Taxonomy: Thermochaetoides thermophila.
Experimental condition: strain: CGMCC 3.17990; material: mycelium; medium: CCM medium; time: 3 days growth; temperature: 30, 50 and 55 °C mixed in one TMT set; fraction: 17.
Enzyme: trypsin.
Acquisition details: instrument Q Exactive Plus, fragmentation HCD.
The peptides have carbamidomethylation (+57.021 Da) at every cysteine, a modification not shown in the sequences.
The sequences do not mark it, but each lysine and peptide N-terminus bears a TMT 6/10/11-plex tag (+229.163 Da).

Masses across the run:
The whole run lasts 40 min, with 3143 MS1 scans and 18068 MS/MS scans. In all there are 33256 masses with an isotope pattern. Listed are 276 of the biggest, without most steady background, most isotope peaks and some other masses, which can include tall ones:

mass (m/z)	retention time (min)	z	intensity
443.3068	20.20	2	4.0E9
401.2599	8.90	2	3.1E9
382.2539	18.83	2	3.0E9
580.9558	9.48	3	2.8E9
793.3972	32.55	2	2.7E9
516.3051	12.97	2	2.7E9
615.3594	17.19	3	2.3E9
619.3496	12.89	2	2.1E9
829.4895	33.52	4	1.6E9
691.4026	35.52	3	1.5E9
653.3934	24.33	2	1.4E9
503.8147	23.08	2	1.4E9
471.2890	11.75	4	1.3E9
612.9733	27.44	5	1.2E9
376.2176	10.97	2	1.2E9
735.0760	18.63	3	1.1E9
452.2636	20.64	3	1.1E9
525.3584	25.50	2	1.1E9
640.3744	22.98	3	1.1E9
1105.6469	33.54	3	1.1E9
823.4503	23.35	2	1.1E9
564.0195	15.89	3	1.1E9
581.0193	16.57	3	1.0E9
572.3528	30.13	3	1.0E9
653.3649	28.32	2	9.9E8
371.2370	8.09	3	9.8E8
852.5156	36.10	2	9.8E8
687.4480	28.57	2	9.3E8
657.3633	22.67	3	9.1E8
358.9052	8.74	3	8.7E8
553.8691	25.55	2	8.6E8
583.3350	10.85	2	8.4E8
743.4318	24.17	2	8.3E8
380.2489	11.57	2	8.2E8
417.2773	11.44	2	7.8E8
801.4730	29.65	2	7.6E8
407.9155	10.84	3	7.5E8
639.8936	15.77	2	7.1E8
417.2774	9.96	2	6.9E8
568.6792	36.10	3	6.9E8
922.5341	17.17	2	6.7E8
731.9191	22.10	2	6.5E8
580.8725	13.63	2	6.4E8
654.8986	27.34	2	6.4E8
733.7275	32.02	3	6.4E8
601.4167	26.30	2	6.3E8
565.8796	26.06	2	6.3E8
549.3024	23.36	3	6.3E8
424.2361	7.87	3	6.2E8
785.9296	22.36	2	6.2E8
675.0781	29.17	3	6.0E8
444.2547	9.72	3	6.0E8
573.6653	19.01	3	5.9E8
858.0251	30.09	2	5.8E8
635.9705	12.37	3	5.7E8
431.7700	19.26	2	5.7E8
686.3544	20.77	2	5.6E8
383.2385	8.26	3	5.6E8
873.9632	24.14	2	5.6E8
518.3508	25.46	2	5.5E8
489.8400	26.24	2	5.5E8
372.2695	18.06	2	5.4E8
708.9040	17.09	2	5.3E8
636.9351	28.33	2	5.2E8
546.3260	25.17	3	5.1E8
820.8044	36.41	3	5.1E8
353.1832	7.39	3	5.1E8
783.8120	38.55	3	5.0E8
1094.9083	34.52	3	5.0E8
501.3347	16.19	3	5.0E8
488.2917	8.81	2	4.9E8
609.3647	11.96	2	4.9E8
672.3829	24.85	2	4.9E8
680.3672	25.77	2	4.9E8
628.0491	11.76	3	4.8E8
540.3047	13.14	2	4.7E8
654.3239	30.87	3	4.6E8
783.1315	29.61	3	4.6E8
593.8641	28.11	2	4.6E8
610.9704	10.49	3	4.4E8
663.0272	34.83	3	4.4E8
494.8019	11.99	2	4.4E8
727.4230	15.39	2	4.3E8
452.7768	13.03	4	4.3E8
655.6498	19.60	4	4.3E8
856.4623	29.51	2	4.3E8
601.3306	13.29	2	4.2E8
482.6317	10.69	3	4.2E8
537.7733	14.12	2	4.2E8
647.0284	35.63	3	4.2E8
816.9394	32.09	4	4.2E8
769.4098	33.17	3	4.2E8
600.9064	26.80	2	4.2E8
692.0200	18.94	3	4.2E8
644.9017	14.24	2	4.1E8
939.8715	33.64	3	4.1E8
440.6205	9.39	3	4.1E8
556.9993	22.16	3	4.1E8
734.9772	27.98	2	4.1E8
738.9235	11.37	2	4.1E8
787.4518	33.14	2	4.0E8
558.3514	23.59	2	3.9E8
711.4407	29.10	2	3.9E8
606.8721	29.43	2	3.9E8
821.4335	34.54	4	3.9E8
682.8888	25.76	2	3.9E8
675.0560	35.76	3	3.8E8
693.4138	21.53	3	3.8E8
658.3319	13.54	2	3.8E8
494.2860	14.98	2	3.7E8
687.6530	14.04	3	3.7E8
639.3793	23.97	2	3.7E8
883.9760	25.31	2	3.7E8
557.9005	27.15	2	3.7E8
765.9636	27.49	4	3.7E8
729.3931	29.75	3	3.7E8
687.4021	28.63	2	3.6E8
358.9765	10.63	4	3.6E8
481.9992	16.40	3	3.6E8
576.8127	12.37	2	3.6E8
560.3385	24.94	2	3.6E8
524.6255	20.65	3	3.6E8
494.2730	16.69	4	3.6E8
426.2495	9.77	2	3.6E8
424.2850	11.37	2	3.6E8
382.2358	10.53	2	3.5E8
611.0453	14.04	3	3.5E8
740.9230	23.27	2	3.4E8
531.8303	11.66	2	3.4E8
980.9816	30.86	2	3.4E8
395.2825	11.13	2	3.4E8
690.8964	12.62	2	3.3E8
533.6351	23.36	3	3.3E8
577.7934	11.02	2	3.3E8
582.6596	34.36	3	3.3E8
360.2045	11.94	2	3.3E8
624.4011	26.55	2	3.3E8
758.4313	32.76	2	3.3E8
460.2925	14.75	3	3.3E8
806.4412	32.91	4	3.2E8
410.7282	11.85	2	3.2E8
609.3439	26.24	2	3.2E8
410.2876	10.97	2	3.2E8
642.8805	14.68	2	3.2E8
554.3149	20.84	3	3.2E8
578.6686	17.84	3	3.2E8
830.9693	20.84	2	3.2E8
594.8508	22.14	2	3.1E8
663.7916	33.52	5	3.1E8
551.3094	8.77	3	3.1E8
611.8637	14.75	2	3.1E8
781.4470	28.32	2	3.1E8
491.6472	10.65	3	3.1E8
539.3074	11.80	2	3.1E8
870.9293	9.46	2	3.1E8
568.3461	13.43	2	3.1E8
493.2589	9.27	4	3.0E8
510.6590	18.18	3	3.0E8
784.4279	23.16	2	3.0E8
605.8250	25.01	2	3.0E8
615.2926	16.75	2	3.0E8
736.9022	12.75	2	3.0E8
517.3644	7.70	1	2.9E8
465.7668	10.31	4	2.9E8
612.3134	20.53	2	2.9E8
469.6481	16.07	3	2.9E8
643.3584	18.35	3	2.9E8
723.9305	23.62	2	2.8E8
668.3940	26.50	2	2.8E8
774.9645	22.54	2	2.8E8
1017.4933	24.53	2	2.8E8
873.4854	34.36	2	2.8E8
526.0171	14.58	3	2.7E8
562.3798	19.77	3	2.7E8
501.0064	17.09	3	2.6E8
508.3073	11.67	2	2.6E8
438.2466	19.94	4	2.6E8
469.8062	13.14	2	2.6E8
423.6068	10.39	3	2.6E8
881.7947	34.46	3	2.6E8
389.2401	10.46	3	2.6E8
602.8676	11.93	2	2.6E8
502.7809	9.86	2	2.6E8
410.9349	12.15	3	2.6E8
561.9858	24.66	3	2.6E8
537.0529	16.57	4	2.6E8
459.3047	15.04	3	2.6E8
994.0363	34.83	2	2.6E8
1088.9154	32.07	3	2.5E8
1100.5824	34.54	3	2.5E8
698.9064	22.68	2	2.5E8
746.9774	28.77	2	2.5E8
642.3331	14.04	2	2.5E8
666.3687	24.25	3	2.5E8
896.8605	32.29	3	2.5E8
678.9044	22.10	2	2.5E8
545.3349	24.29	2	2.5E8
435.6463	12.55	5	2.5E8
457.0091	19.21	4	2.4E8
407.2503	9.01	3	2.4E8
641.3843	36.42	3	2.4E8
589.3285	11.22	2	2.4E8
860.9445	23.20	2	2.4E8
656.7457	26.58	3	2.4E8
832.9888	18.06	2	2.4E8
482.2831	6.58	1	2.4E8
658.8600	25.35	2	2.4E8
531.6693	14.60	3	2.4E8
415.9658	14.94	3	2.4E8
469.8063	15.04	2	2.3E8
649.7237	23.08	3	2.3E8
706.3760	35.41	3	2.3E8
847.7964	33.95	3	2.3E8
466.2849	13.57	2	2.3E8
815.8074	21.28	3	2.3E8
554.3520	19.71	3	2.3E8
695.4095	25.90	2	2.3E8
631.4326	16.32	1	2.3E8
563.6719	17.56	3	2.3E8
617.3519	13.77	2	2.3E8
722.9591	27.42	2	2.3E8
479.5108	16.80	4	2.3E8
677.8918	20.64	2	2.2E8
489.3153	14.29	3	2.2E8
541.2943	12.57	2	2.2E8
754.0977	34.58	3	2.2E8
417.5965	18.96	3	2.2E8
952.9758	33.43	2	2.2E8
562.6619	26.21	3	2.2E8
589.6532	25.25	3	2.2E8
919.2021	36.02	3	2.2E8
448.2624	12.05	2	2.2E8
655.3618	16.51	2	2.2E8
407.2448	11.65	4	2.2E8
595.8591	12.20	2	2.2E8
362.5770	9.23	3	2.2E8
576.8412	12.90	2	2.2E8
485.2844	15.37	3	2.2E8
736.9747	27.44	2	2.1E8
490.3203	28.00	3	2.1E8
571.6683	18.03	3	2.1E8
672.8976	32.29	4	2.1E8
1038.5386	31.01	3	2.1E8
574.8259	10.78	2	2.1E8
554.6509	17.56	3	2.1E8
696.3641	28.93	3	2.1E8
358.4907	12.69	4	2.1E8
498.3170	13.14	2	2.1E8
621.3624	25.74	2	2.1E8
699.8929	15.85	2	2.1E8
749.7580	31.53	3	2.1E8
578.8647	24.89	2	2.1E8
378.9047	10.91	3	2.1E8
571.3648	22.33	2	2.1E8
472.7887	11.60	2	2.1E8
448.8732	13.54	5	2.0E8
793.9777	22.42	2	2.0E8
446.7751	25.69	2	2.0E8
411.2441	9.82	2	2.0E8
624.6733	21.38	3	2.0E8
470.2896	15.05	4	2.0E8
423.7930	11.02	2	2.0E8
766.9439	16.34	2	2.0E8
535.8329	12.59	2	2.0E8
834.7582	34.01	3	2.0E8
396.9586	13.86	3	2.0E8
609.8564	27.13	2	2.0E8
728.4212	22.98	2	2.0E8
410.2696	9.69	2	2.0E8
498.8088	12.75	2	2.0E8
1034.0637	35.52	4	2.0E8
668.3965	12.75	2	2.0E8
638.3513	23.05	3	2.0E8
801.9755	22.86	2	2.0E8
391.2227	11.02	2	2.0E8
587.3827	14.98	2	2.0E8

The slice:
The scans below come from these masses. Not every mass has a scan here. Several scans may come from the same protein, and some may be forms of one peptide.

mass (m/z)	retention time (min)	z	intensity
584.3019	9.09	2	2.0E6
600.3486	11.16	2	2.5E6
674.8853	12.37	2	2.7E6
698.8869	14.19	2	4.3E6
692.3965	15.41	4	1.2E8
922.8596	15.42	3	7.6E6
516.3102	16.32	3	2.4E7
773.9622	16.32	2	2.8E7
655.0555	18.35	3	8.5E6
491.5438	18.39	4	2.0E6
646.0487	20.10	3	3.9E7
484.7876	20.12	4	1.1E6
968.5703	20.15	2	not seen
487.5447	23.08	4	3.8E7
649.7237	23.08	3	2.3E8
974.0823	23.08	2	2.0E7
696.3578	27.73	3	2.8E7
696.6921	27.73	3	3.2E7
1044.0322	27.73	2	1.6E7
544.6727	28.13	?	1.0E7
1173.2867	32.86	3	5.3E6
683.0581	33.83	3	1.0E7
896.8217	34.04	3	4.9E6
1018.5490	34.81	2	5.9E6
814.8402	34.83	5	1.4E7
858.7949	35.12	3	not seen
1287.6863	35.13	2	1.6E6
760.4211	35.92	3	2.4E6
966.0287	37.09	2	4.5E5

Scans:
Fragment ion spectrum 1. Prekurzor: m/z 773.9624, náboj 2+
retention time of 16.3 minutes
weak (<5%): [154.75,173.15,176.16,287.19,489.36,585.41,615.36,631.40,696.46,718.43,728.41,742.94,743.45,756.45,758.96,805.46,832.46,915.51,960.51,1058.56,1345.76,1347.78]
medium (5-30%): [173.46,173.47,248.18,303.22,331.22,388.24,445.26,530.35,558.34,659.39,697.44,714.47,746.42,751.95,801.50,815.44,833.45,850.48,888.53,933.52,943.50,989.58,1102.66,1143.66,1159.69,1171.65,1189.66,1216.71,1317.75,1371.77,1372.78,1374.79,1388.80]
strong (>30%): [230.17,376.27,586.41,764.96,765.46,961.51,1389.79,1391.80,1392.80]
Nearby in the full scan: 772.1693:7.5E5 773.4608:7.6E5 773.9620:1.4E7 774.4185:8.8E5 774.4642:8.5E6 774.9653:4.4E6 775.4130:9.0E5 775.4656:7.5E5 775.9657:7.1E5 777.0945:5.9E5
Proposed sequence: TGGLTSSQPLK [confident, 99%]
What each peak is:
* 230.17 = cleaved tag
* 303.22 = a1
* 331.22 = b1
* 376.27 = y1
* 388.24 = b2
* 445.26 = b3
* 489.36 = y2
* 530.35 = a4
* 558.34 = b4
* 586.41 = y3
* 631.40 = a5
* 659.39 = b5
* 696.46 = y4-H2O
* 697.44 = y4-NH3
* 714.47 = y4
* 718.43 = a6
* 728.41 = b6-H2O
* 746.42 = b6
* 764.96 = precursor-H2O²⁺
* 765.46 = precursor-NH3²⁺
* 801.50 = y5
* 805.46 = a7
* 815.44 = b7-H2O
* 833.45 = b7
* 888.53 = y6
* 933.52 = a8
* 943.50 = b8-H2O
* 961.51 = b8
* 989.58 = y7
* 1058.56 = b9
* 1102.66 = y8
* 1143.66 = a10
* 1159.69 = y9
* 1171.65 = b10
* 1216.71 = y10

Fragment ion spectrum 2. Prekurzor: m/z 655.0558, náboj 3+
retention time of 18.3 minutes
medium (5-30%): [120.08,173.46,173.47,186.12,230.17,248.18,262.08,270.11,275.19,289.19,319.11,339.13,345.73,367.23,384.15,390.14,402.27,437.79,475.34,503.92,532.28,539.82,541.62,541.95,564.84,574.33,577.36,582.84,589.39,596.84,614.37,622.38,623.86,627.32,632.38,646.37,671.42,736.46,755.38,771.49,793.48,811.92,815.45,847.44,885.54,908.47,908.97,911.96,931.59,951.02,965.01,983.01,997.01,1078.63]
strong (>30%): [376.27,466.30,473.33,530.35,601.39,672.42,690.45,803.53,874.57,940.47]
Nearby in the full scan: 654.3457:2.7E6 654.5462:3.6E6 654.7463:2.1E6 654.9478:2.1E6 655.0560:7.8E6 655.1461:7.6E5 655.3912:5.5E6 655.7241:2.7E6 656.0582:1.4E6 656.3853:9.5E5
Proposed sequence: HPILLAGM[+15.9949]NVAAGPK [confident, 99%]
What each peak is:
* 230.17 = cleaved tag
* 262.08 = internal-M[+15.9949]N
* 289.19 = b3²⁺
* 319.11 = internal-GM[+15.9949]N
* 345.73 = b4²⁺
* 367.23 = b1
* 376.27 = y1
* 390.14 = internal-AGM[+15.9949]N
* 402.27 = b5²⁺
* 437.79 = b6²⁺
* 466.30 = b7²⁺
* 473.33 = y2
* 530.35 = y3
* 539.82 = b8²⁺
* 577.36 = b3
* 596.84 = b9²⁺
* 601.39 = y4
* 646.37 = b10²⁺
* 672.42 = y5
* 690.45 = b4
* 771.49 = y6
* 803.53 = b5
* 874.57 = b6
* 885.54 = y7
* 931.59 = b7
* 1078.63 = b8

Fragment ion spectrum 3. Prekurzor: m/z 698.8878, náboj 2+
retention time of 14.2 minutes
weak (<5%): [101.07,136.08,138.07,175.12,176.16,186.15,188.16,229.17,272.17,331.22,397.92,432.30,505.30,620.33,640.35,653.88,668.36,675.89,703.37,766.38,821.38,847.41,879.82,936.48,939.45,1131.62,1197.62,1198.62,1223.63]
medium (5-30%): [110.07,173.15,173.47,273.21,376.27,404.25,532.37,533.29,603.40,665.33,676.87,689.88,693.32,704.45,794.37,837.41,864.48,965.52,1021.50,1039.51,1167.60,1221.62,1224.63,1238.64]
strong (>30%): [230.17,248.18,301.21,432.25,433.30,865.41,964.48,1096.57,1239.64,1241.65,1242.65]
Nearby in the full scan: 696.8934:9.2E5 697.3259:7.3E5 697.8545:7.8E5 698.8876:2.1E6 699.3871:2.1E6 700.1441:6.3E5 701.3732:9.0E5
Proposed sequence: AMTCTAVGK [confident, 99%]
What each peak is:
* 230.17 = cleaved tag
* 273.21 = a1
* 301.21 = b1
* 376.27 = y1
* 404.25 = a2
* 432.25 = b2
* 433.30 = y2
* 505.30 = a3
* 532.37 = y3
* 533.29 = b3
* 603.40 = y4
* 665.33 = a4
* 689.88 = precursor-H2O²⁺
* 693.32 = b4
* 704.45 = y5
* 766.38 = a5
* 794.37 = b5
* 837.41 = a6
* 847.41 = b6-H2O
* 864.48 = y6
* 865.41 = b6
* 936.48 = a7
* 964.48 = b7
* 965.52 = y7
* 1021.50 = b8
* 1096.57 = y8

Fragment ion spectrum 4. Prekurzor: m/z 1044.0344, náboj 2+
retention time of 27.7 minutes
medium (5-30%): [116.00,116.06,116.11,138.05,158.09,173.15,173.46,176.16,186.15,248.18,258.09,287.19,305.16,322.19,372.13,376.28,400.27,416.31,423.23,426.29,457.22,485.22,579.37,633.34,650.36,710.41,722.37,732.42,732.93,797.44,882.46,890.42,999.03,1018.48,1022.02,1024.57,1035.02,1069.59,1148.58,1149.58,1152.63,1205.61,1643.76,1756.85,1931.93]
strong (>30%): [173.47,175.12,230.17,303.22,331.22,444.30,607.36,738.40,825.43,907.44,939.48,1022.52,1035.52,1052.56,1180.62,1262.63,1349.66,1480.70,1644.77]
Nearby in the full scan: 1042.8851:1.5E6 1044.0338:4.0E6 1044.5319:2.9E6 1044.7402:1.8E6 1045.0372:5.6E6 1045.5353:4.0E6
Proposed sequence: TLYMSGGIQPCNITFR [confident, 99%]
What each peak is:
* 158.09 = y1-NH3
* 175.12 = y1
* 230.17 = cleaved tag
* 258.09 = internal-PC
* 303.22 = a1
* 305.16 = y2-NH3
* 322.19 = y2
* 331.22 = b1
* 372.13 = internal-PCN
* 416.31 = a2
* 423.23 = y3
* 426.29 = b2-H2O
* 444.30 = b2
* 485.22 = internal-PCNI
* 579.37 = a3
* 607.36 = b3
* 633.34 = y5-NH3
* 650.36 = y5
* 710.41 = a4
* 738.40 = b4
* 797.44 = a5
* 825.43 = b5
* 882.46 = b6
* 890.42 = y7-NH3
* 907.44 = y7
* 939.48 = b7
* 1018.48 = y8-NH3
* 1024.57 = a8
* 1035.02 = precursor-H2O²⁺
* 1035.52 = precursor-H2O²⁺ 13C
* 1052.56 = b8
* 1148.58 = y9
* 1149.58 = y9 13C
* 1152.63 = a9
* 1180.62 = b9
* 1205.61 = y10
* 1262.63 = y11
* 1349.66 = y12
* 1480.70 = y13
* 1643.76 = y14
* 1644.77 = y14 13C
* 1756.85 = y15

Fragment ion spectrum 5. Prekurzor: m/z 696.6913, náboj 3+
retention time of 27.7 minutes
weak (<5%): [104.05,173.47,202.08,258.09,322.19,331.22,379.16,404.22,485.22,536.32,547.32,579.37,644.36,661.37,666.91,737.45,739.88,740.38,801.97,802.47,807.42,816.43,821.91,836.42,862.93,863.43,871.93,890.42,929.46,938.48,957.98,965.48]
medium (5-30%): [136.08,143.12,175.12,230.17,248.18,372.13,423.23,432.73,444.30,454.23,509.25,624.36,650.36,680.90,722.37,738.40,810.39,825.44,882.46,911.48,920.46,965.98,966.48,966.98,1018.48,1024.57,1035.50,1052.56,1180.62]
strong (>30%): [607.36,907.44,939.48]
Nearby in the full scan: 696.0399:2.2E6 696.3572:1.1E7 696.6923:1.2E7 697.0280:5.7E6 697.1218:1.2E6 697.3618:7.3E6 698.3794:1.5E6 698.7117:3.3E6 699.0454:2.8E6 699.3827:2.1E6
Proposed sequence: TLYMSGGIQPCNITFR picked at isotope +1 [confident, 99%]
What each peak is:
* 104.05 = Imm-M
* 136.08 = Imm-Y
* 175.12 = y1
* 202.08 = internal-SGG
* 230.17 = cleaved tag
* 258.09 = internal-PC
* 322.19 = y2
* 331.22 = b1
* 372.13 = internal-PCN
* 423.23 = y3
* 444.30 = b2
* 454.23 = y7²⁺
* 485.22 = internal-PCNI
* 509.25 = y8-H2O²⁺
* 536.32 = y4
* 579.37 = a3
* 607.36 = b3
* 650.36 = y5
* 738.40 = b4
* 807.42 = b5-H2O
* 810.39 = y6
* 825.44 = b5
* 882.46 = b6
* 890.42 = y7-NH3
* 907.44 = y7
* 911.48 = a7
* 939.48 = b7
* 1018.48 = y8-NH3
* 1024.57 = a8
* 1035.50 = y8
* 1052.56 = b8
* 1180.62 = b9

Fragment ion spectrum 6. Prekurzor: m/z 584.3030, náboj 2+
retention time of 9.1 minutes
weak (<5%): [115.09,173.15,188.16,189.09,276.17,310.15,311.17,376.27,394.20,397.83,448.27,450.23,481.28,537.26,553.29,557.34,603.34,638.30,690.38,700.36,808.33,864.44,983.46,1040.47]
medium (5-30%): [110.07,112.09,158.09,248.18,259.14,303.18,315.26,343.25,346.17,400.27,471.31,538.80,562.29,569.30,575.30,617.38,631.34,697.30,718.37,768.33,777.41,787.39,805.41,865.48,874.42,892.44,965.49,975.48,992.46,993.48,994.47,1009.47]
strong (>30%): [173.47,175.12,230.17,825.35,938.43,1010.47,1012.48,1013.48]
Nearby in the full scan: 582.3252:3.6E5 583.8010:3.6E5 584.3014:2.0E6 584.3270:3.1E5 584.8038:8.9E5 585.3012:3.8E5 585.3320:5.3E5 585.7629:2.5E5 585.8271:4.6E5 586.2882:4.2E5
Proposed sequence: LGACSSSTR [confident, 99%]
What each peak is:
* 112.09 = Imm-R-NH3
* 158.09 = y1-NH3
* 175.12 = y1
* 230.17 = cleaved tag
* 259.14 = y2-NH3
* 276.17 = y2
* 315.26 = a1
* 343.25 = b1
* 346.17 = y3-NH3
* 400.27 = b2
* 450.23 = y4
* 471.31 = b3
* 537.26 = y5
* 575.30 = precursor-H2O²⁺
* 603.34 = a4
* 631.34 = b4
* 690.38 = a5
* 697.30 = y6
* 700.36 = b5-H2O
* 718.37 = b5
* 768.33 = y7
* 777.41 = a6
* 787.39 = b6-H2O
* 805.41 = b6
* 808.33 = y8-NH3
* 825.35 = y8
* 864.44 = a7
* 874.42 = b7-H2O
* 892.44 = b7
* 965.49 = a8
* 975.48 = b8-H2O
* 993.48 = b8

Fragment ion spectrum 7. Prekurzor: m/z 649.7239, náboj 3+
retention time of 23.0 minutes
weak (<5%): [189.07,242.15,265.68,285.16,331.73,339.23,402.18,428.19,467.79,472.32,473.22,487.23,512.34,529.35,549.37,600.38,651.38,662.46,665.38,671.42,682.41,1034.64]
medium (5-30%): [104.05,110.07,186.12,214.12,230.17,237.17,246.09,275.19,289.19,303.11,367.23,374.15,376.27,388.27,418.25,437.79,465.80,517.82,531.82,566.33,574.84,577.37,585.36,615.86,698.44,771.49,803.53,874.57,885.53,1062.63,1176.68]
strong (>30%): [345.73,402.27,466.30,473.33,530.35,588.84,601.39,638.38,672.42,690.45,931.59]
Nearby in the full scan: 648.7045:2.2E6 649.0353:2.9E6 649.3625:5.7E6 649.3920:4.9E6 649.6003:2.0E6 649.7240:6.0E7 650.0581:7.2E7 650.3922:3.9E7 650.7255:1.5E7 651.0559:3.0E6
Against scan 2, the neutral mass is about 16.00 Da lighter. The peaks in common include scan 2's b7²⁺, y1, y2, y3, y4, y5, y6 and y7. Moved by the same mass, divided by the ion's charge: that scan's b8 to 1062.63, b8²⁺ to 531.82, b9²⁺ to 588.84, b10²⁺ to 638.38.
Proposed sequence: HPILLAGMNVAAGPK [confident, 99%]
What each peak is:
* 104.05 = Imm-M
* 110.07 = Imm-H
* 186.12 = internal-NV-CO
* 189.07 = internal-GM
* 214.12 = internal-NV
* 230.17 = cleaved tag
* 237.17 = y2²⁺
* 242.15 = internal-LAG
* 246.09 = internal-MN
* 265.68 = y3²⁺
* 285.16 = internal-NVA
* 289.19 = b3²⁺
* 303.11 = internal-GMN
* 339.23 = a1
* 345.73 = b4²⁺
* 367.23 = b1
* 374.15 = internal-AGMN
* 376.27 = y1
* 402.18 = internal-GMNV
* 402.27 = b5²⁺
* 437.79 = b6²⁺
* 466.30 = b7²⁺
* 473.33 = y2
* 512.34 = y3-H2O
* 530.35 = y3
* 531.82 = b8²⁺
* 549.37 = a3
* 577.37 = b3
* 588.84 = b9²⁺
* 601.39 = y4
* 638.38 = b10²⁺
* 662.46 = a4
* 665.38 = b11-NH3²⁺
* 672.42 = y5
* 690.45 = b4
* 771.49 = y6
* 803.53 = b5
* 874.57 = b6
* 885.53 = y7
* 931.59 = b7
* 1034.64 = a8
* 1062.63 = b8
* 1176.68 = b9

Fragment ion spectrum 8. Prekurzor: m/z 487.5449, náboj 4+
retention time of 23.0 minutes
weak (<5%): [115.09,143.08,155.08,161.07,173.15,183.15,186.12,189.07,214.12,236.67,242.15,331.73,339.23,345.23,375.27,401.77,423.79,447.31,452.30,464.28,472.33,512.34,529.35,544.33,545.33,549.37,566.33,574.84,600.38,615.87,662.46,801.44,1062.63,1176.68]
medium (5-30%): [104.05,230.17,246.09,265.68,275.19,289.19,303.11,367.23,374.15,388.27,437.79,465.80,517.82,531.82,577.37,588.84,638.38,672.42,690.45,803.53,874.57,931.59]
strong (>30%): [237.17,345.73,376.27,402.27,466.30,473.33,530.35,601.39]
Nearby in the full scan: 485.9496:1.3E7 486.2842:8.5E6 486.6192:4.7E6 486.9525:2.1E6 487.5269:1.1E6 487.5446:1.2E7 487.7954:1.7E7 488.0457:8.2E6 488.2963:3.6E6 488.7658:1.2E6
Same neutral mass as scan 7, at another charge and at about the same time. The peaks in common include that scan's b10²⁺, y1, y2, y2²⁺, y3, y3²⁺, y4 and y5.
Proposed sequence: HPILLAGMNVAAGPK [confident, 99%]
What each peak is:
* 104.05 = Imm-M
* 115.09 = internal-AA-CO
* 143.08 = internal-AA
* 155.08 = internal-GP
* 161.07 = internal-GM-CO
* 186.12 = internal-NV-CO
* 189.07 = internal-GM
* 214.12 = internal-NV
* 230.17 = cleaved tag
* 237.17 = y2²⁺
* 242.15 = internal-LAG
* 246.09 = internal-MN
* 265.68 = y3²⁺
* 289.19 = b3²⁺
* 303.11 = internal-GMN
* 339.23 = a1
* 345.73 = b4²⁺
* 367.23 = b1
* 374.15 = internal-AGMN
* 376.27 = y1
* 402.27 = b5²⁺
* 437.79 = b6²⁺
* 464.28 = b2
* 466.30 = b7²⁺
* 473.33 = y2
* 512.34 = y3-H2O
* 530.35 = y3
* 531.82 = b8²⁺
* 549.37 = a3
* 577.37 = b3
* 588.84 = b9²⁺
* 601.39 = y4
* 638.38 = b10²⁺
* 662.46 = a4
* 672.42 = y5
* 690.45 = b4
* 803.53 = b5
* 874.57 = b6
* 931.59 = b7
* 1062.63 = b8
* 1176.68 = b9

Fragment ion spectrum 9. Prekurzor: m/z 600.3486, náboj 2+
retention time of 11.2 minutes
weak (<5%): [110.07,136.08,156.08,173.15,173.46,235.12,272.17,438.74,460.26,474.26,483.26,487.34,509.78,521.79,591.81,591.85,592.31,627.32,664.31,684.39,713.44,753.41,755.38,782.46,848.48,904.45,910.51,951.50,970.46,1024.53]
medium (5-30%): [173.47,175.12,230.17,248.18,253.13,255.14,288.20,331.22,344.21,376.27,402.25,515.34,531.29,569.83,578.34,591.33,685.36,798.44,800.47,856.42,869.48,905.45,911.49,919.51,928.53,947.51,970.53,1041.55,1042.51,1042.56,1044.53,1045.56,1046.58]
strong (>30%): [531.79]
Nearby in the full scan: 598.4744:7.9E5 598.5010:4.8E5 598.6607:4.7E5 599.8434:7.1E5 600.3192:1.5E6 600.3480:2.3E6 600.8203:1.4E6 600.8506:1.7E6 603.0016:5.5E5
Proposed sequence: TALPTSQPR [confident, 99%]
What each peak is:
* 175.12 = y1
* 230.17 = cleaved tag
* 255.14 = y2-NH3
* 272.17 = y2
* 331.22 = b1
* 402.25 = b2
* 487.34 = a3
* 515.34 = b3
* 685.36 = y6
* 713.44 = b5
* 782.46 = b6-H2O
* 798.44 = y7
* 800.47 = b6
* 869.48 = y8
* 910.51 = b7-H2O
* 928.53 = b7

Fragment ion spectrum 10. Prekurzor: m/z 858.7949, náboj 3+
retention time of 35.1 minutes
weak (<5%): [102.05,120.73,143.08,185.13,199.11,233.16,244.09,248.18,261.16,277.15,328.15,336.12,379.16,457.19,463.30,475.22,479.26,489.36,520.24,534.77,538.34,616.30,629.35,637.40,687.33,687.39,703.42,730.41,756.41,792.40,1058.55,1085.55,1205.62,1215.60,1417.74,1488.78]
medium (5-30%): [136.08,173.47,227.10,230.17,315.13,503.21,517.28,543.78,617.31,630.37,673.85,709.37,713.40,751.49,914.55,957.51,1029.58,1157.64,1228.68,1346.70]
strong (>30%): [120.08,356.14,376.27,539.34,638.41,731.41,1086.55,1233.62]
Proposed sequence: TGEITPEEFLAAGDYLVYK [confident, 99%]
What each peak is:
* 102.05 = Imm-E
* 120.08 = Imm-F
* 136.08 = Imm-Y
* 143.08 = internal-AA
* 185.13 = internal-LA
* 199.11 = internal-TP
* 227.10 = internal-PE
* 230.17 = cleaved tag
* 233.16 = internal-FL-CO
* 244.09 = internal-AGD
* 261.16 = internal-FL
* 277.15 = internal-YL
* 315.13 = internal-AAGD
* 328.15 = internal-TPE
* 336.12 = internal-GDY
* 356.14 = internal-PEE
* 376.27 = y1
* 457.19 = internal-TPEE
* 503.21 = internal-PEEF
* 517.28 = b3
* 539.34 = y2
* 616.30 = internal-PEEFL
* 630.37 = b4
* 638.41 = y3
* 703.42 = a5
* 713.40 = b5-H2O
* 731.41 = b5
* 751.49 = y4
* 914.55 = y5
* 957.51 = b7
* 1029.58 = y6
* 1058.55 = a8
* 1086.55 = b8
* 1157.64 = y8
* 1205.62 = a9
* 1215.60 = b9-H2O
* 1228.68 = y9
* 1233.62 = b9
* 1346.70 = b10
* 1417.74 = b11
* 1488.78 = b12

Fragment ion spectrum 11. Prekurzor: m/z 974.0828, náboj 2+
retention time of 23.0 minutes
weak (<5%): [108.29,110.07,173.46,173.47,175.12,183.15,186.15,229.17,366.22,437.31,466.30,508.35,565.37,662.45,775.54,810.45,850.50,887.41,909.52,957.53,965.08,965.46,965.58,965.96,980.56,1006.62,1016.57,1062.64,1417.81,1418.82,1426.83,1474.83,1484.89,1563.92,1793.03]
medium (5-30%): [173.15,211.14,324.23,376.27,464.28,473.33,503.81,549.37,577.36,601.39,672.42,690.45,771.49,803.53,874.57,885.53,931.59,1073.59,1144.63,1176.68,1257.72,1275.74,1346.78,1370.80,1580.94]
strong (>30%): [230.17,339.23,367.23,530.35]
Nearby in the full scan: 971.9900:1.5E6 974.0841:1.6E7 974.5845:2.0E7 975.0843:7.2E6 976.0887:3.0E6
Same neutral mass as scan 8, in a different charge state and at about the same time. The peaks in common include scan 8's b7²⁺, b8, b9, y1, y2, y3, y4 and y5.
Proposed sequence: HPILLAGMNVAAGPK [confident, 99%]
What each peak is:
* 110.07 = Imm-H
* 183.15 = internal-PI-CO
* 211.14 = internal-PI
* 230.17 = cleaved tag
* 324.23 = internal-PIL
* 339.23 = a1
* 367.23 = b1
* 376.27 = y1
* 437.31 = internal-PILL
* 464.28 = b2
* 466.30 = b7²⁺
* 473.33 = y2
* 508.35 = internal-PILLA
* 530.35 = y3
* 549.37 = a3
* 565.37 = internal-PILLAG
* 577.36 = b3
* 601.39 = y4
* 662.45 = a4
* 672.42 = y5
* 690.45 = b4
* 771.49 = y6
* 775.54 = a5
* 803.53 = b5
* 874.57 = b6
* 885.53 = y7
* 931.59 = b7
* 965.08 = precursor-H2O²⁺
* 965.58 = precursor-NH3²⁺
* 1016.57 = y8
* 1062.64 = b8
* 1073.59 = y9
* 1144.63 = y10
* 1176.68 = b9
* 1257.72 = y11
* 1275.74 = b10
* 1346.78 = b11
* 1370.80 = y12
* 1417.81 = b12
* 1418.82 = b12 13C
* 1474.83 = b13
* 1563.92 = y14-NH3
* 1580.94 = y14

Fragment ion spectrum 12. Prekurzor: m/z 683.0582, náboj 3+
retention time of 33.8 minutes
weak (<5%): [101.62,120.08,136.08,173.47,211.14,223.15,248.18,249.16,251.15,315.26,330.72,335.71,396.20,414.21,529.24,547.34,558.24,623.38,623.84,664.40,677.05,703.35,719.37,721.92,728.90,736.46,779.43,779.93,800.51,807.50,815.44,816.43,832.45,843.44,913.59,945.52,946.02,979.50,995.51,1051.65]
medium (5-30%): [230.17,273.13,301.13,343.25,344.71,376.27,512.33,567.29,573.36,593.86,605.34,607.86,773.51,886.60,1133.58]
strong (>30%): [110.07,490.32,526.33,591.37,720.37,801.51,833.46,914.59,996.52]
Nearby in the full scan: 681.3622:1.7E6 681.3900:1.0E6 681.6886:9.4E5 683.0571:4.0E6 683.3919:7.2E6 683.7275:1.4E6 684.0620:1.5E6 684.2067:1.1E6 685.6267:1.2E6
Proposed sequence: IFTPLLHYLDDNK [confident, 99%]
What each peak is:
* 110.07 = Imm-H
* 120.08 = Imm-F
* 136.08 = Imm-Y
* 211.14 = internal-PL
* 223.15 = internal-LH-CO
* 230.17 = cleaved tag
* 251.15 = internal-LH
* 273.13 = internal-HY-CO
* 301.13 = internal-HY
* 315.26 = a1
* 343.25 = b1
* 376.27 = y1
* 414.21 = internal-LHY
* 490.32 = b2
* 526.33 = b7²⁺
* 529.24 = internal-HYLD
* 567.29 = y7²⁺
* 573.36 = b3-H2O
* 591.37 = b3
* 605.34 = y3
* 607.86 = b8²⁺
* 623.84 = y8²⁺
* 664.40 = b9²⁺
* 677.05 = precursor-H2O³⁺
* 703.35 = y4-NH3
* 720.37 = y4
* 721.92 = b10²⁺
* 728.90 = y10²⁺
* 773.51 = a5
* 779.43 = b11²⁺
* 779.93 = b11²⁺ 13C
* 801.51 = b5
* 815.44 = y5-H2O
* 816.43 = y5-NH3
* 833.46 = y5
* 886.60 = a6
* 914.59 = b6
* 996.52 = y6
* 1051.65 = b7
* 1133.58 = y7

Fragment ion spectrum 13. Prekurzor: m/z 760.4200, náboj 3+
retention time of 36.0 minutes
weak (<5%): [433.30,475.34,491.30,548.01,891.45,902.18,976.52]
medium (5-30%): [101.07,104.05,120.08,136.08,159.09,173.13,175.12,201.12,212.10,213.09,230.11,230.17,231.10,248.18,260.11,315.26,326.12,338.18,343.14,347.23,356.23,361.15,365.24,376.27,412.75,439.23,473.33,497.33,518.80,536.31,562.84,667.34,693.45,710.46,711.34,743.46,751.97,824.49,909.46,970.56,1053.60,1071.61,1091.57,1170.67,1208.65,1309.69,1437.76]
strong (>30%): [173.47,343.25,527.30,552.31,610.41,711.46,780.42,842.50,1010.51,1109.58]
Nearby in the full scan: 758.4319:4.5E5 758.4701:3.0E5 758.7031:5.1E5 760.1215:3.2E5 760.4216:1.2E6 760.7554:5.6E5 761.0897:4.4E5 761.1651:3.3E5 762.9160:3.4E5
Proposed sequence: LPGLTMQTVVTELDLTYR [confident, 99%]
What each peak is:
* 101.07 = Imm-Q
* 104.05 = Imm-M
* 136.08 = Imm-Y
* 173.13 = internal-TV-CO
* 175.12 = y1
* 201.12 = internal-TV
* 212.10 = internal-QT-H2O
* 213.09 = internal-TE-H2O
* 230.11 = internal-QT
* 230.17 = cleaved tag
* 231.10 = internal-TE
* 260.11 = internal-MQ
* 315.26 = a1
* 338.18 = y2
* 343.14 = internal-TMQ-H2O
* 343.25 = b1
* 361.15 = internal-TMQ
* 439.23 = y3
* 497.33 = b3
* 552.31 = y4
* 610.41 = b4
* 667.34 = y5
* 693.45 = b5-H2O
* 711.46 = b5
* 780.42 = y6
* 824.49 = b6-H2O
* 842.50 = b6
* 891.45 = y7-H2O
* 909.46 = y7
* 970.56 = b7
* 1010.51 = y8
* 1053.60 = b8-H2O
* 1071.61 = b8
* 1091.57 = y9-H2O
* 1109.58 = y9
* 1170.67 = b9
* 1208.65 = y10
* 1309.69 = y11
* 1437.76 = y12

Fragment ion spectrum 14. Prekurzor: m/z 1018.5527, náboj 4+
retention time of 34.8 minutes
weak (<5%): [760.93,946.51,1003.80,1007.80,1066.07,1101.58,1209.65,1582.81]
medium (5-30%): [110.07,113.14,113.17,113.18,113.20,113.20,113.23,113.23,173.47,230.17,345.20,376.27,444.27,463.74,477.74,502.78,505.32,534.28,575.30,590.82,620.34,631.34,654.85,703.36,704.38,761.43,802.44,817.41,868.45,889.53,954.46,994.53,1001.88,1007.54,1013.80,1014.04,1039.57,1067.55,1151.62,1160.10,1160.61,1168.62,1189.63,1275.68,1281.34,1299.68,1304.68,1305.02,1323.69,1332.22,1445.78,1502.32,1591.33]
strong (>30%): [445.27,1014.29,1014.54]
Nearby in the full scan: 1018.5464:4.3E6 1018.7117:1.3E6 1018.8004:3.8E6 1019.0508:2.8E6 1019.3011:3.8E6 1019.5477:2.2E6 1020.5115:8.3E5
Proposed sequence: DVMQNHLLQVLTLLAMERPISFSAEDIRDEK picked at isotope +1 [confident, 99%]
What each peak is:
* 110.07 = Imm-H
* 230.17 = cleaved tag
* 345.20 = b1
* 376.27 = y1
* 444.27 = b2
* 445.27 = y5²⁺
* 477.74 = b6²⁺
* 502.78 = y6²⁺
* 505.32 = y2
* 534.28 = b7²⁺
* 575.30 = b3
* 590.82 = b8²⁺
* 620.34 = y3
* 631.34 = y14³⁺
* 654.85 = b9²⁺
* 703.36 = b4
* 704.38 = b10²⁺
* 760.93 = b11²⁺
* 761.43 = b11²⁺ 13C
* 802.44 = b12-H2O²⁺
* 817.41 = b5
* 868.45 = y13²⁺
* 889.53 = y5
* 946.51 = y14²⁺
* 954.46 = b6
* 1001.88 = y24³⁺
* 1013.80 = precursor-H2O⁴⁺
* 1014.04 = precursor-NH3⁴⁺
* 1014.29 = precursor-NH3⁴⁺ 13C
* 1014.54 = precursor-NH3⁴⁺ 13C2
* 1039.57 = y25³⁺
* 1067.55 = b7
* 1160.10 = y18-NH3²⁺
* 1160.61 = y18-NH3²⁺ 13C
* 1209.65 = y29³⁺
* 1275.68 = y20²⁺
* 1323.69 = y21-NH3²⁺
* 1332.22 = y21²⁺
* 1445.78 = y23²⁺
* 1502.32 = y24²⁺
* 1582.81 = b26-NH3²⁺
* 1591.33 = b26²⁺

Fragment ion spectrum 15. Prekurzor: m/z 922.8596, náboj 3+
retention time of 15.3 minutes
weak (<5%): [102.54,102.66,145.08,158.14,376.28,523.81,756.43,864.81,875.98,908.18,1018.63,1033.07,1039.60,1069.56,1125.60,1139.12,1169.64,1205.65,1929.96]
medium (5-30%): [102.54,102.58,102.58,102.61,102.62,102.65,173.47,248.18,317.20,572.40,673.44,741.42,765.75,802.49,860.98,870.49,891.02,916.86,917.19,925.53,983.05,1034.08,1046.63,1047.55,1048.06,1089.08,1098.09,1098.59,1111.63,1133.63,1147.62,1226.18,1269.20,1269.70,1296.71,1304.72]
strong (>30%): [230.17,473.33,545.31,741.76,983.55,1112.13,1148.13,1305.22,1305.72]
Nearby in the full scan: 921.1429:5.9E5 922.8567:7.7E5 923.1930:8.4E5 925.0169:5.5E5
Proposed sequence: SLDGSKPGYKEDETVPK [confident, 99%]
What each peak is:
* 230.17 = cleaved tag
* 317.20 = b1
* 376.28 = y1
* 473.33 = y2
* 523.81 = b6²⁺
* 545.31 = b3
* 572.40 = y3
* 673.44 = y4
* 741.42 = y14³⁺
* 741.76 = y14³⁺ 13C
* 802.49 = y5
* 860.98 = y11²⁺
* 916.86 = precursor-H2O³⁺
* 917.19 = precursor-NH3³⁺
* 925.53 = b11²⁺
* 983.05 = b12²⁺
* 983.55 = b12²⁺ 13C
* 1039.60 = y12²⁺
* 1089.08 = b14-H2O²⁺
* 1098.09 = b14²⁺
* 1098.59 = b14²⁺ 13C
* 1111.63 = y14²⁺
* 1112.13 = y14²⁺ 13C
* 1147.62 = b15²⁺
* 1148.13 = b15²⁺ 13C

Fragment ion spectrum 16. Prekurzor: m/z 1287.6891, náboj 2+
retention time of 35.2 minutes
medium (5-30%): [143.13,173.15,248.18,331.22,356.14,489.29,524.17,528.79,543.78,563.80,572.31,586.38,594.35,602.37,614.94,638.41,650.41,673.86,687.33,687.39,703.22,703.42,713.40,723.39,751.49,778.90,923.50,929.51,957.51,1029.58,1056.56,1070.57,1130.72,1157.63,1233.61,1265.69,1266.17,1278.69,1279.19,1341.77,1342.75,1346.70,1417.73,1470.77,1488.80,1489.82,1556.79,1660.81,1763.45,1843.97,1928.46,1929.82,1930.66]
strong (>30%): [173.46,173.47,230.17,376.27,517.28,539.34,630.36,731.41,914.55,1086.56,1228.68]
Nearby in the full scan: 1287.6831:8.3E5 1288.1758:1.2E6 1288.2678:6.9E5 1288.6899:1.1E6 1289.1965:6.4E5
Same neutral mass as scan 10, at another charge and at about the same time. Recurring here: scan 10's y1, y2, y3, y4, y5, y6, y8 and y9.
Proposed sequence: TGEITPEEFLAAGDYLVYK [confident, 99%]
What each peak is:
* 230.17 = cleaved tag
* 331.22 = b1
* 356.14 = internal-PEE
* 376.27 = y1
* 489.29 = a3
* 517.28 = b3
* 539.34 = y2
* 602.37 = a4
* 630.36 = b4
* 638.41 = y3
* 703.42 = a5
* 713.40 = b5-H2O
* 731.41 = b5
* 751.49 = y4
* 914.55 = y5
* 929.51 = a7
* 957.51 = b7
* 1029.58 = y6
* 1086.56 = b8
* 1157.63 = y8
* 1228.68 = y9
* 1233.61 = b9
* 1278.69 = precursor-H2O²⁺
* 1279.19 = precursor-NH3²⁺
* 1341.77 = y10
* 1346.70 = b10
* 1417.73 = b11
* 1470.77 = b12-H2O
* 1660.81 = b14
* 1843.97 = y14

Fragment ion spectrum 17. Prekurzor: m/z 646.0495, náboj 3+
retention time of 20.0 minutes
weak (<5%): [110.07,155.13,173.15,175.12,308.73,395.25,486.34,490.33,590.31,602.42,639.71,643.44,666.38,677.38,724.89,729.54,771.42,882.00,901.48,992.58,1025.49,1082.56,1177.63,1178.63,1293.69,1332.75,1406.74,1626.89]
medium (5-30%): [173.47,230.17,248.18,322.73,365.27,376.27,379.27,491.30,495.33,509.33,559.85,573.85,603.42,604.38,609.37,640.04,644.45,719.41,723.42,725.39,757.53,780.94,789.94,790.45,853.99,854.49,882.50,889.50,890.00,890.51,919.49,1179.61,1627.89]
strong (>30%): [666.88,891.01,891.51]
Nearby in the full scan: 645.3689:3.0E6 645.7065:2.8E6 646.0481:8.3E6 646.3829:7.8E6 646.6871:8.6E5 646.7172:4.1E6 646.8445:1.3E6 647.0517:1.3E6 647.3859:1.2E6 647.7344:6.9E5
Proposed sequence: GKIPYEADLDK [confident, 99%]
What each peak is:
* 230.17 = cleaved tag
* 322.73 = b2²⁺
* 376.27 = y1
* 379.27 = b3²⁺
* 491.30 = y2
* 509.33 = b5²⁺
* 573.85 = b6²⁺
* 590.31 = y8²⁺
* 604.38 = y3
* 609.37 = b7²⁺
* 640.04 = precursor-H2O³⁺
* 644.45 = b2
* 666.88 = b8²⁺
* 719.41 = y4
* 723.42 = b9²⁺
* 729.54 = a3
* 757.53 = b3
* 780.94 = b10²⁺
* 790.45 = y5
* 901.48 = y6-H2O
* 919.49 = y6
* 1082.56 = y7
* 1179.61 = y8
* 1332.75 = b8

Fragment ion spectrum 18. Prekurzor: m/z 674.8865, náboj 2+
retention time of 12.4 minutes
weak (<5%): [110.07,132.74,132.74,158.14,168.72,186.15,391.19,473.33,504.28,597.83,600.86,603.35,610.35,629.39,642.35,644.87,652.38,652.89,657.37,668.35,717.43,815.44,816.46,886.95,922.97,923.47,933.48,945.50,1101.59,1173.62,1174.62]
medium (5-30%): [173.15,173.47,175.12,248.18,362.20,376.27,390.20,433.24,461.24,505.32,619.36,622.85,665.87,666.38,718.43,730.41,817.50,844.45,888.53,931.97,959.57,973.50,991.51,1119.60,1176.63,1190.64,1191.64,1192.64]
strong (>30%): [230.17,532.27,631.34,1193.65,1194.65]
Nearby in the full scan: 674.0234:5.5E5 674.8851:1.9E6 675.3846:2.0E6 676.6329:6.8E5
Proposed sequence: CAAVVNEK [confident, 99%]
What each peak is:
* 230.17 = cleaved tag
* 362.20 = a1
* 376.27 = y1
* 390.20 = b1
* 433.24 = a2
* 461.24 = b2
* 504.28 = a3
* 505.32 = y2
* 532.27 = b3
* 603.35 = a4
* 619.36 = y3
* 631.34 = b4
* 665.87 = precursor-H2O²⁺
* 666.38 = precursor-NH3²⁺
* 718.43 = y4
* 730.41 = b5
* 816.46 = a6
* 817.50 = y5
* 844.45 = b6
* 888.53 = y6
* 945.50 = a7
* 959.57 = y7
* 973.50 = b7

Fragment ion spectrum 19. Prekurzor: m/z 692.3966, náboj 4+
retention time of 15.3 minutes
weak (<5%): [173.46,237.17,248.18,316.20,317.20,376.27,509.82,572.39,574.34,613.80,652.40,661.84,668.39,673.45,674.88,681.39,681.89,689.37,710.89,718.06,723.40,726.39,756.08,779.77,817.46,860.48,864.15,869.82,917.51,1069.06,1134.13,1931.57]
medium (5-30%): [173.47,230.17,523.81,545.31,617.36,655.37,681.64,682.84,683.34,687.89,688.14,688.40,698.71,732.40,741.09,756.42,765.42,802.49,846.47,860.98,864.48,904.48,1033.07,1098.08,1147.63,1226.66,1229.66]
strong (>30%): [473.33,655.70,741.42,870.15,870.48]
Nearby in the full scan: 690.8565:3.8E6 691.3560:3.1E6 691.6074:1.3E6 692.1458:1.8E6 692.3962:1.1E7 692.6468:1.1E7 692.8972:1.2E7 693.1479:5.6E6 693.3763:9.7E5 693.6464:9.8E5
The same neutral mass as scan 15, in a different charge state and at about the same time. The peaks in common include scan 15's b15²⁺, y1, y2, y3, y4, y5, y11²⁺ and y14³⁺.
Proposed sequence: SLDGSKPGYKEDETVPK [confident, 99%]
What each peak is:
* 230.17 = cleaved tag
* 237.17 = y2²⁺
* 317.20 = b1
* 376.27 = y1
* 473.33 = y2
* 523.81 = b6²⁺
* 545.31 = b3
* 572.39 = y3
* 574.34 = b10³⁺
* 617.36 = b11³⁺
* 655.70 = b12³⁺
* 673.45 = y4
* 687.89 = precursor-H2O⁴⁺
* 688.14 = precursor-NH3⁴⁺
* 688.40 = precursor-NH3⁴⁺ 13C
* 698.71 = b13³⁺
* 732.40 = b14³⁺
* 741.42 = y14³⁺
* 765.42 = b15³⁺
* 779.77 = y15³⁺
* 802.49 = y5
* 817.46 = y16³⁺
* 860.98 = y11²⁺
* 917.51 = y6
* 1098.08 = b14²⁺
* 1147.63 = b15²⁺

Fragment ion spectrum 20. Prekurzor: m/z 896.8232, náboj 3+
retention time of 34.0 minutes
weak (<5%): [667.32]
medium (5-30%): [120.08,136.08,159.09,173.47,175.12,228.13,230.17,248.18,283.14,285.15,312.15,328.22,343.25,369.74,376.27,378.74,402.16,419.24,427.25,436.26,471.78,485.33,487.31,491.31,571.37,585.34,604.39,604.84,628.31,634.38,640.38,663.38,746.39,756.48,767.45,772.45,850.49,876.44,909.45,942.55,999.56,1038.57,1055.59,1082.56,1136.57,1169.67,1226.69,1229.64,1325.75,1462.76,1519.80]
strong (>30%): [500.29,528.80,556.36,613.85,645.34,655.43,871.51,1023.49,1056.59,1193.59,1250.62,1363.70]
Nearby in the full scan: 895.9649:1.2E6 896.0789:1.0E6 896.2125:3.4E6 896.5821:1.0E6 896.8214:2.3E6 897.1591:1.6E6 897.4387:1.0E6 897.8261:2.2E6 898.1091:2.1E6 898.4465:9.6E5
Proposed sequence: LAAAVTN[+0.9840]AGGLGVLGGINYTPEMLR [confident, 99%]
What each peak is:
* 136.08 = Imm-Y
* 175.12 = y1
* 228.13 = internal-IN
* 230.17 = cleaved tag
* 285.15 = internal-GIN
* 343.25 = b1
* 419.24 = y3
* 485.33 = b3
* 556.36 = b4
* 628.31 = y5-NH3
* 645.34 = y5
* 655.43 = b5
* 746.39 = y6
* 756.48 = b6
* 871.51 = b7
* 909.45 = y7
* 942.55 = b8
* 999.56 = b9
* 1023.49 = y8
* 1038.57 = b10-H2O
* 1056.59 = b10
* 1136.57 = y9
* 1169.67 = b11
* 1193.59 = y10
* 1226.69 = b12
* 1250.62 = y11
* 1325.75 = b13
* 1363.70 = y12
* 1462.76 = y13
* 1519.80 = y14

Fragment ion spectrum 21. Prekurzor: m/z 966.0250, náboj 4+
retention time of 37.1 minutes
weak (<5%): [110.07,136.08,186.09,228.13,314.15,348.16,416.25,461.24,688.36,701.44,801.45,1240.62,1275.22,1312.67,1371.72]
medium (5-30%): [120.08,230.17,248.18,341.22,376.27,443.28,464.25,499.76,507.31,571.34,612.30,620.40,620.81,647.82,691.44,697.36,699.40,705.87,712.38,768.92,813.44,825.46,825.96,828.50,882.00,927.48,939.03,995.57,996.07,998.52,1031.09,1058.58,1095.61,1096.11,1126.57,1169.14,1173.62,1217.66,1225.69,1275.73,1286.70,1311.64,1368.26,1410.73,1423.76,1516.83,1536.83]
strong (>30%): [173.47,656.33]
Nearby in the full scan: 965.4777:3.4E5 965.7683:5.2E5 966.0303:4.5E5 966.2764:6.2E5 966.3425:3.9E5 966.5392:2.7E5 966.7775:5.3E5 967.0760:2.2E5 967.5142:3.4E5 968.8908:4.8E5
Proposed sequence: NVQQNNAQNAVLFEAINLIIHLDTEHALMK picked at isotope +1 [confident, 99%]
What each peak is:
* 110.07 = Imm-H
* 120.08 = Imm-F
* 186.09 = internal-NA
* 228.13 = internal-VQ
* 230.17 = cleaved tag
* 314.15 = internal-NAQ
* 341.22 = internal-INL
* 348.16 = internal-FEA
* 376.27 = y1
* 443.28 = b2
* 461.24 = internal-LFEA
* 507.31 = y2
* 571.34 = b3
* 620.40 = y3
* 691.44 = y4
* 699.40 = b4
* 712.38 = y10²⁺
* 768.92 = y11²⁺
* 813.44 = b5
* 825.46 = y12²⁺
* 825.96 = y12²⁺ 13C
* 828.50 = y5
* 882.00 = y13²⁺
* 927.48 = b6
* 939.03 = y14²⁺
* 995.57 = y15²⁺
* 996.07 = y15²⁺ 13C
* 998.52 = b7
* 1031.09 = y16²⁺
* 1058.58 = y7
* 1095.61 = y17²⁺
* 1096.11 = y17²⁺ 13C
* 1126.57 = b8
* 1169.14 = y18²⁺
* 1173.62 = y8
* 1225.69 = y19²⁺
* 1240.62 = b9
* 1275.22 = y20²⁺
* 1275.73 = y20²⁺ 13C
* 1286.70 = y9
* 1311.64 = b10
* 1410.73 = b11
* 1423.76 = y10
* 1536.83 = y11

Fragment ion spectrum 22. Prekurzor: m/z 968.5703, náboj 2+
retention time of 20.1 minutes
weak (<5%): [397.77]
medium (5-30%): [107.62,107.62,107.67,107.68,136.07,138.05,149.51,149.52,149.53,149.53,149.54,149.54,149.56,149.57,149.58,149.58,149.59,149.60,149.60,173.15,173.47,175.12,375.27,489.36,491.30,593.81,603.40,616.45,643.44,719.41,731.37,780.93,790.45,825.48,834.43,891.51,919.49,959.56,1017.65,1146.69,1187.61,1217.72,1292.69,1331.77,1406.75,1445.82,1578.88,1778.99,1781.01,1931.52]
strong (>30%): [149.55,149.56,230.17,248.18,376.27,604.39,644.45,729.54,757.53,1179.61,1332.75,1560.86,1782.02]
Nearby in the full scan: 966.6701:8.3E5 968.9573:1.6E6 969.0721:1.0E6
The same neutral mass as scan 17, at another charge and at about the same time. Shared peaks include that scan's b10²⁺, y1, y2, y3, y4, y5, y6 and y8.
Proposed sequence: GKIPYEADLDK [confident, 99%]
What each peak is:
* 136.07 = Imm-Y
* 230.17 = cleaved tag
* 376.27 = y1
* 491.30 = y2
* 604.39 = y3
* 616.45 = a2
* 644.45 = b2
* 719.41 = y4
* 729.54 = a3
* 757.53 = b3
* 780.93 = b10²⁺
* 790.45 = y5
* 825.48 = y10²⁺
* 919.49 = y6
* 959.56 = precursor-H2O²⁺
* 1017.65 = b5
* 1146.69 = b6
* 1179.61 = y8
* 1217.72 = b7
* 1292.69 = y9
* 1332.75 = b8
* 1560.86 = b10

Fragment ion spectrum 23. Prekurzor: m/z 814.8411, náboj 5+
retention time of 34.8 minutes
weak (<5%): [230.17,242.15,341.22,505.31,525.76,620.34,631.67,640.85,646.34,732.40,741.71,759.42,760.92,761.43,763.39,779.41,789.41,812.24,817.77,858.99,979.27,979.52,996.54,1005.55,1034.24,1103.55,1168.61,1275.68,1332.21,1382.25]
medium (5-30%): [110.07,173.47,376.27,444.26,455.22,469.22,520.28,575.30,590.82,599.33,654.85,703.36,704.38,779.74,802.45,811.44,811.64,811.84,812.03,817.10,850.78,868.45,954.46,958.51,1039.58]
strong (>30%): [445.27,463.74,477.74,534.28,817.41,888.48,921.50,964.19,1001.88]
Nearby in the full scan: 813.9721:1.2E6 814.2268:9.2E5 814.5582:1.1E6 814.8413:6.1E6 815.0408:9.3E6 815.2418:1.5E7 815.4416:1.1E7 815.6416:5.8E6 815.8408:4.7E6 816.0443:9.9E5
Proposed sequence: DVMQNHLLQVLTLLAMERPISFSAEDIRDEK [confident, 99%]
What each peak is:
* 110.07 = Imm-H
* 230.17 = cleaved tag
* 242.15 = internal-LQ
* 341.22 = internal-LQV
* 376.27 = y1
* 444.26 = b2
* 445.27 = y5²⁺
* 469.22 = b6-NH3²⁺
* 477.74 = b6²⁺
* 505.31 = y2
* 525.76 = b7-NH3²⁺
* 534.28 = b7²⁺
* 575.30 = b3
* 590.82 = b8²⁺
* 620.34 = y3
* 646.34 = y9²⁺
* 654.85 = b9²⁺
* 703.36 = b4
* 704.38 = b10²⁺
* 741.71 = y17³⁺
* 759.42 = y4-NH3
* 760.92 = b11²⁺
* 761.43 = b11²⁺ 13C
* 763.39 = y11²⁺
* 779.41 = y18³⁺
* 789.41 = a5
* 802.45 = b12-H2O²⁺
* 811.44 = b12²⁺
* 817.10 = y19³⁺
* 817.41 = b5
* 850.78 = y20³⁺
* 858.99 = b13-H2O²⁺
* 868.45 = y13²⁺
* 888.48 = y21³⁺
* 921.50 = y22³⁺
* 954.46 = b6
* 964.19 = y23³⁺
* 1001.88 = y24³⁺
* 1039.58 = y25³⁺
* 1103.55 = y17-NH3²⁺
* 1168.61 = y18²⁺
* 1275.68 = y20²⁺
* 1332.21 = y21²⁺

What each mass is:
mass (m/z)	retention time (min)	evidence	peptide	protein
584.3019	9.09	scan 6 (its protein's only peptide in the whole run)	LGACSSSTR	AP-2 complex subunit alpha (G0RY58) (rests on one peptide)
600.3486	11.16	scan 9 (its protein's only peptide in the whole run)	TALPTSQPR	Uncharacterized protein (G0S4Z6) (rests on one peptide)
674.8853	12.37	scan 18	CAAVVNEK	2-nitropropane dioxygenase-like protein (G0S8M6)
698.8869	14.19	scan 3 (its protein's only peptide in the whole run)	AMTCTAVGK	Uncharacterized protein (G0SCR8) (rests on one peptide)
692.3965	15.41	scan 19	SLDGSKPGYKEDETVPK	Glucose-6-phosphate 1-dehydrogenase (G0SCL4)
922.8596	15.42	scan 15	SLDGSKPGYKEDETVPK	Glucose-6-phosphate 1-dehydrogenase (G0SCL4)
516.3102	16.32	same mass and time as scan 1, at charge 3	TGGLTSSQPLK	Autophagy-related protein 3 (G0S107)
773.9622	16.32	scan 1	TGGLTSSQPLK	Autophagy-related protein 3 (G0S107)
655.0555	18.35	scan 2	HPILLAGM[+15.9949]NVAAGPK	2-nitropropane dioxygenase-like protein (G0S8M6)
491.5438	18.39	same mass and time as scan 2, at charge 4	HPILLAGM[+15.9949]NVAAGPK	2-nitropropane dioxygenase-like protein (G0S8M6)
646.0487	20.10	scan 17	GKIPYEADLDK	2-nitropropane dioxygenase-like protein (G0S8M6)
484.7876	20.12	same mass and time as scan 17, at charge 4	GKIPYEADLDK	2-nitropropane dioxygenase-like protein (G0S8M6)
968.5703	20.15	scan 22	GKIPYEADLDK	2-nitropropane dioxygenase-like protein (G0S8M6)
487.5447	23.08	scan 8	HPILLAGMNVAAGPK	2-nitropropane dioxygenase-like protein (G0S8M6)
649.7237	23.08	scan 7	HPILLAGMNVAAGPK	2-nitropropane dioxygenase-like protein (G0S8M6)
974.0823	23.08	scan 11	HPILLAGMNVAAGPK	2-nitropropane dioxygenase-like protein (G0S8M6)
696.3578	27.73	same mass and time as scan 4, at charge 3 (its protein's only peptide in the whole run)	TLYMSGGIQPCNITFR	CTHT_0006350 (rests on one peptide)
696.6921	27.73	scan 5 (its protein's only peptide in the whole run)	TLYMSGGIQPCNITFR picked at isotope +1	CTHT_0006350 (rests on one peptide)
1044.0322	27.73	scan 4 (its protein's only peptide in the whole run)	TLYMSGGIQPCNITFR	CTHT_0006350 (rests on one peptide)
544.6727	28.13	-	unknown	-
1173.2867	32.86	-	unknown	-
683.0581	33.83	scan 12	IFTPLLHYLDDNK	Glucose-6-phosphate 1-dehydrogenase (G0SCL4)
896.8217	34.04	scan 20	LAAAVTN[+0.9840]AGGLGVLGGINYTPEMLR	2-nitropropane dioxygenase-like protein (G0S8M6)
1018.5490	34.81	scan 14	DVMQNHLLQVLTLLAMERPISFSAEDIRDEK picked at isotope +1	Glucose-6-phosphate 1-dehydrogenase (G0SCL4)
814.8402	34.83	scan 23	DVMQNHLLQVLTLLAMERPISFSAEDIRDEK	Glucose-6-phosphate 1-dehydrogenase (G0SCL4)
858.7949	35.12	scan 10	TGEITPEEFLAAGDYLVYK	Autophagy-related protein 3 (G0S107)
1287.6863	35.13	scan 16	TGEITPEEFLAAGDYLVYK	Autophagy-related protein 3 (G0S107)
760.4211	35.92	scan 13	LPGLTMQTVVTELDLTYR	Glucose-6-phosphate 1-dehydrogenase (G0SCL4)
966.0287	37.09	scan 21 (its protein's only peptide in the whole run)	NVQQNNAQNAVLFEAINLIIHLDTEHALMK picked at isotope +1	AP-2 complex subunit alpha (G0RY58) (rests on one peptide)

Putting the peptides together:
- Scans 1, 10 and 16: 2 peptides of Autophagy-related protein 3 (CTHT_0011910, G0S107, Chaetomium thermophilum). These scans cover residues 27-45 and 111-121 of its 339 residues.
- Scans 2, 7, 8, 11, 17, 18, 20 and 22: 4 peptides of 2-nitropropane dioxygenase-like protein (CTHT_0038630, G0S8M6, Chaetomium thermophilum). These scans cover residues 19-58, 289-299 and 342-349 of its 382 residues.
- Scans 6 and 21: 2 peptides of AP-2 complex subunit alpha (CTHT_0005520, G0RY58, Chaetomium thermophilum). These scans cover residues 304-333 and 534-542 of its 985 residues.
- Scans 12, 13, 14, 15, 19 and 23: 4 peptides of Glucose-6-phosphate 1-dehydrogenase (CTHT_0057650, G0SCL4, Chaetomium thermophilum). These scans cover residues 245-275, 298-314, 391-408 and 447-459 of its 576 residues.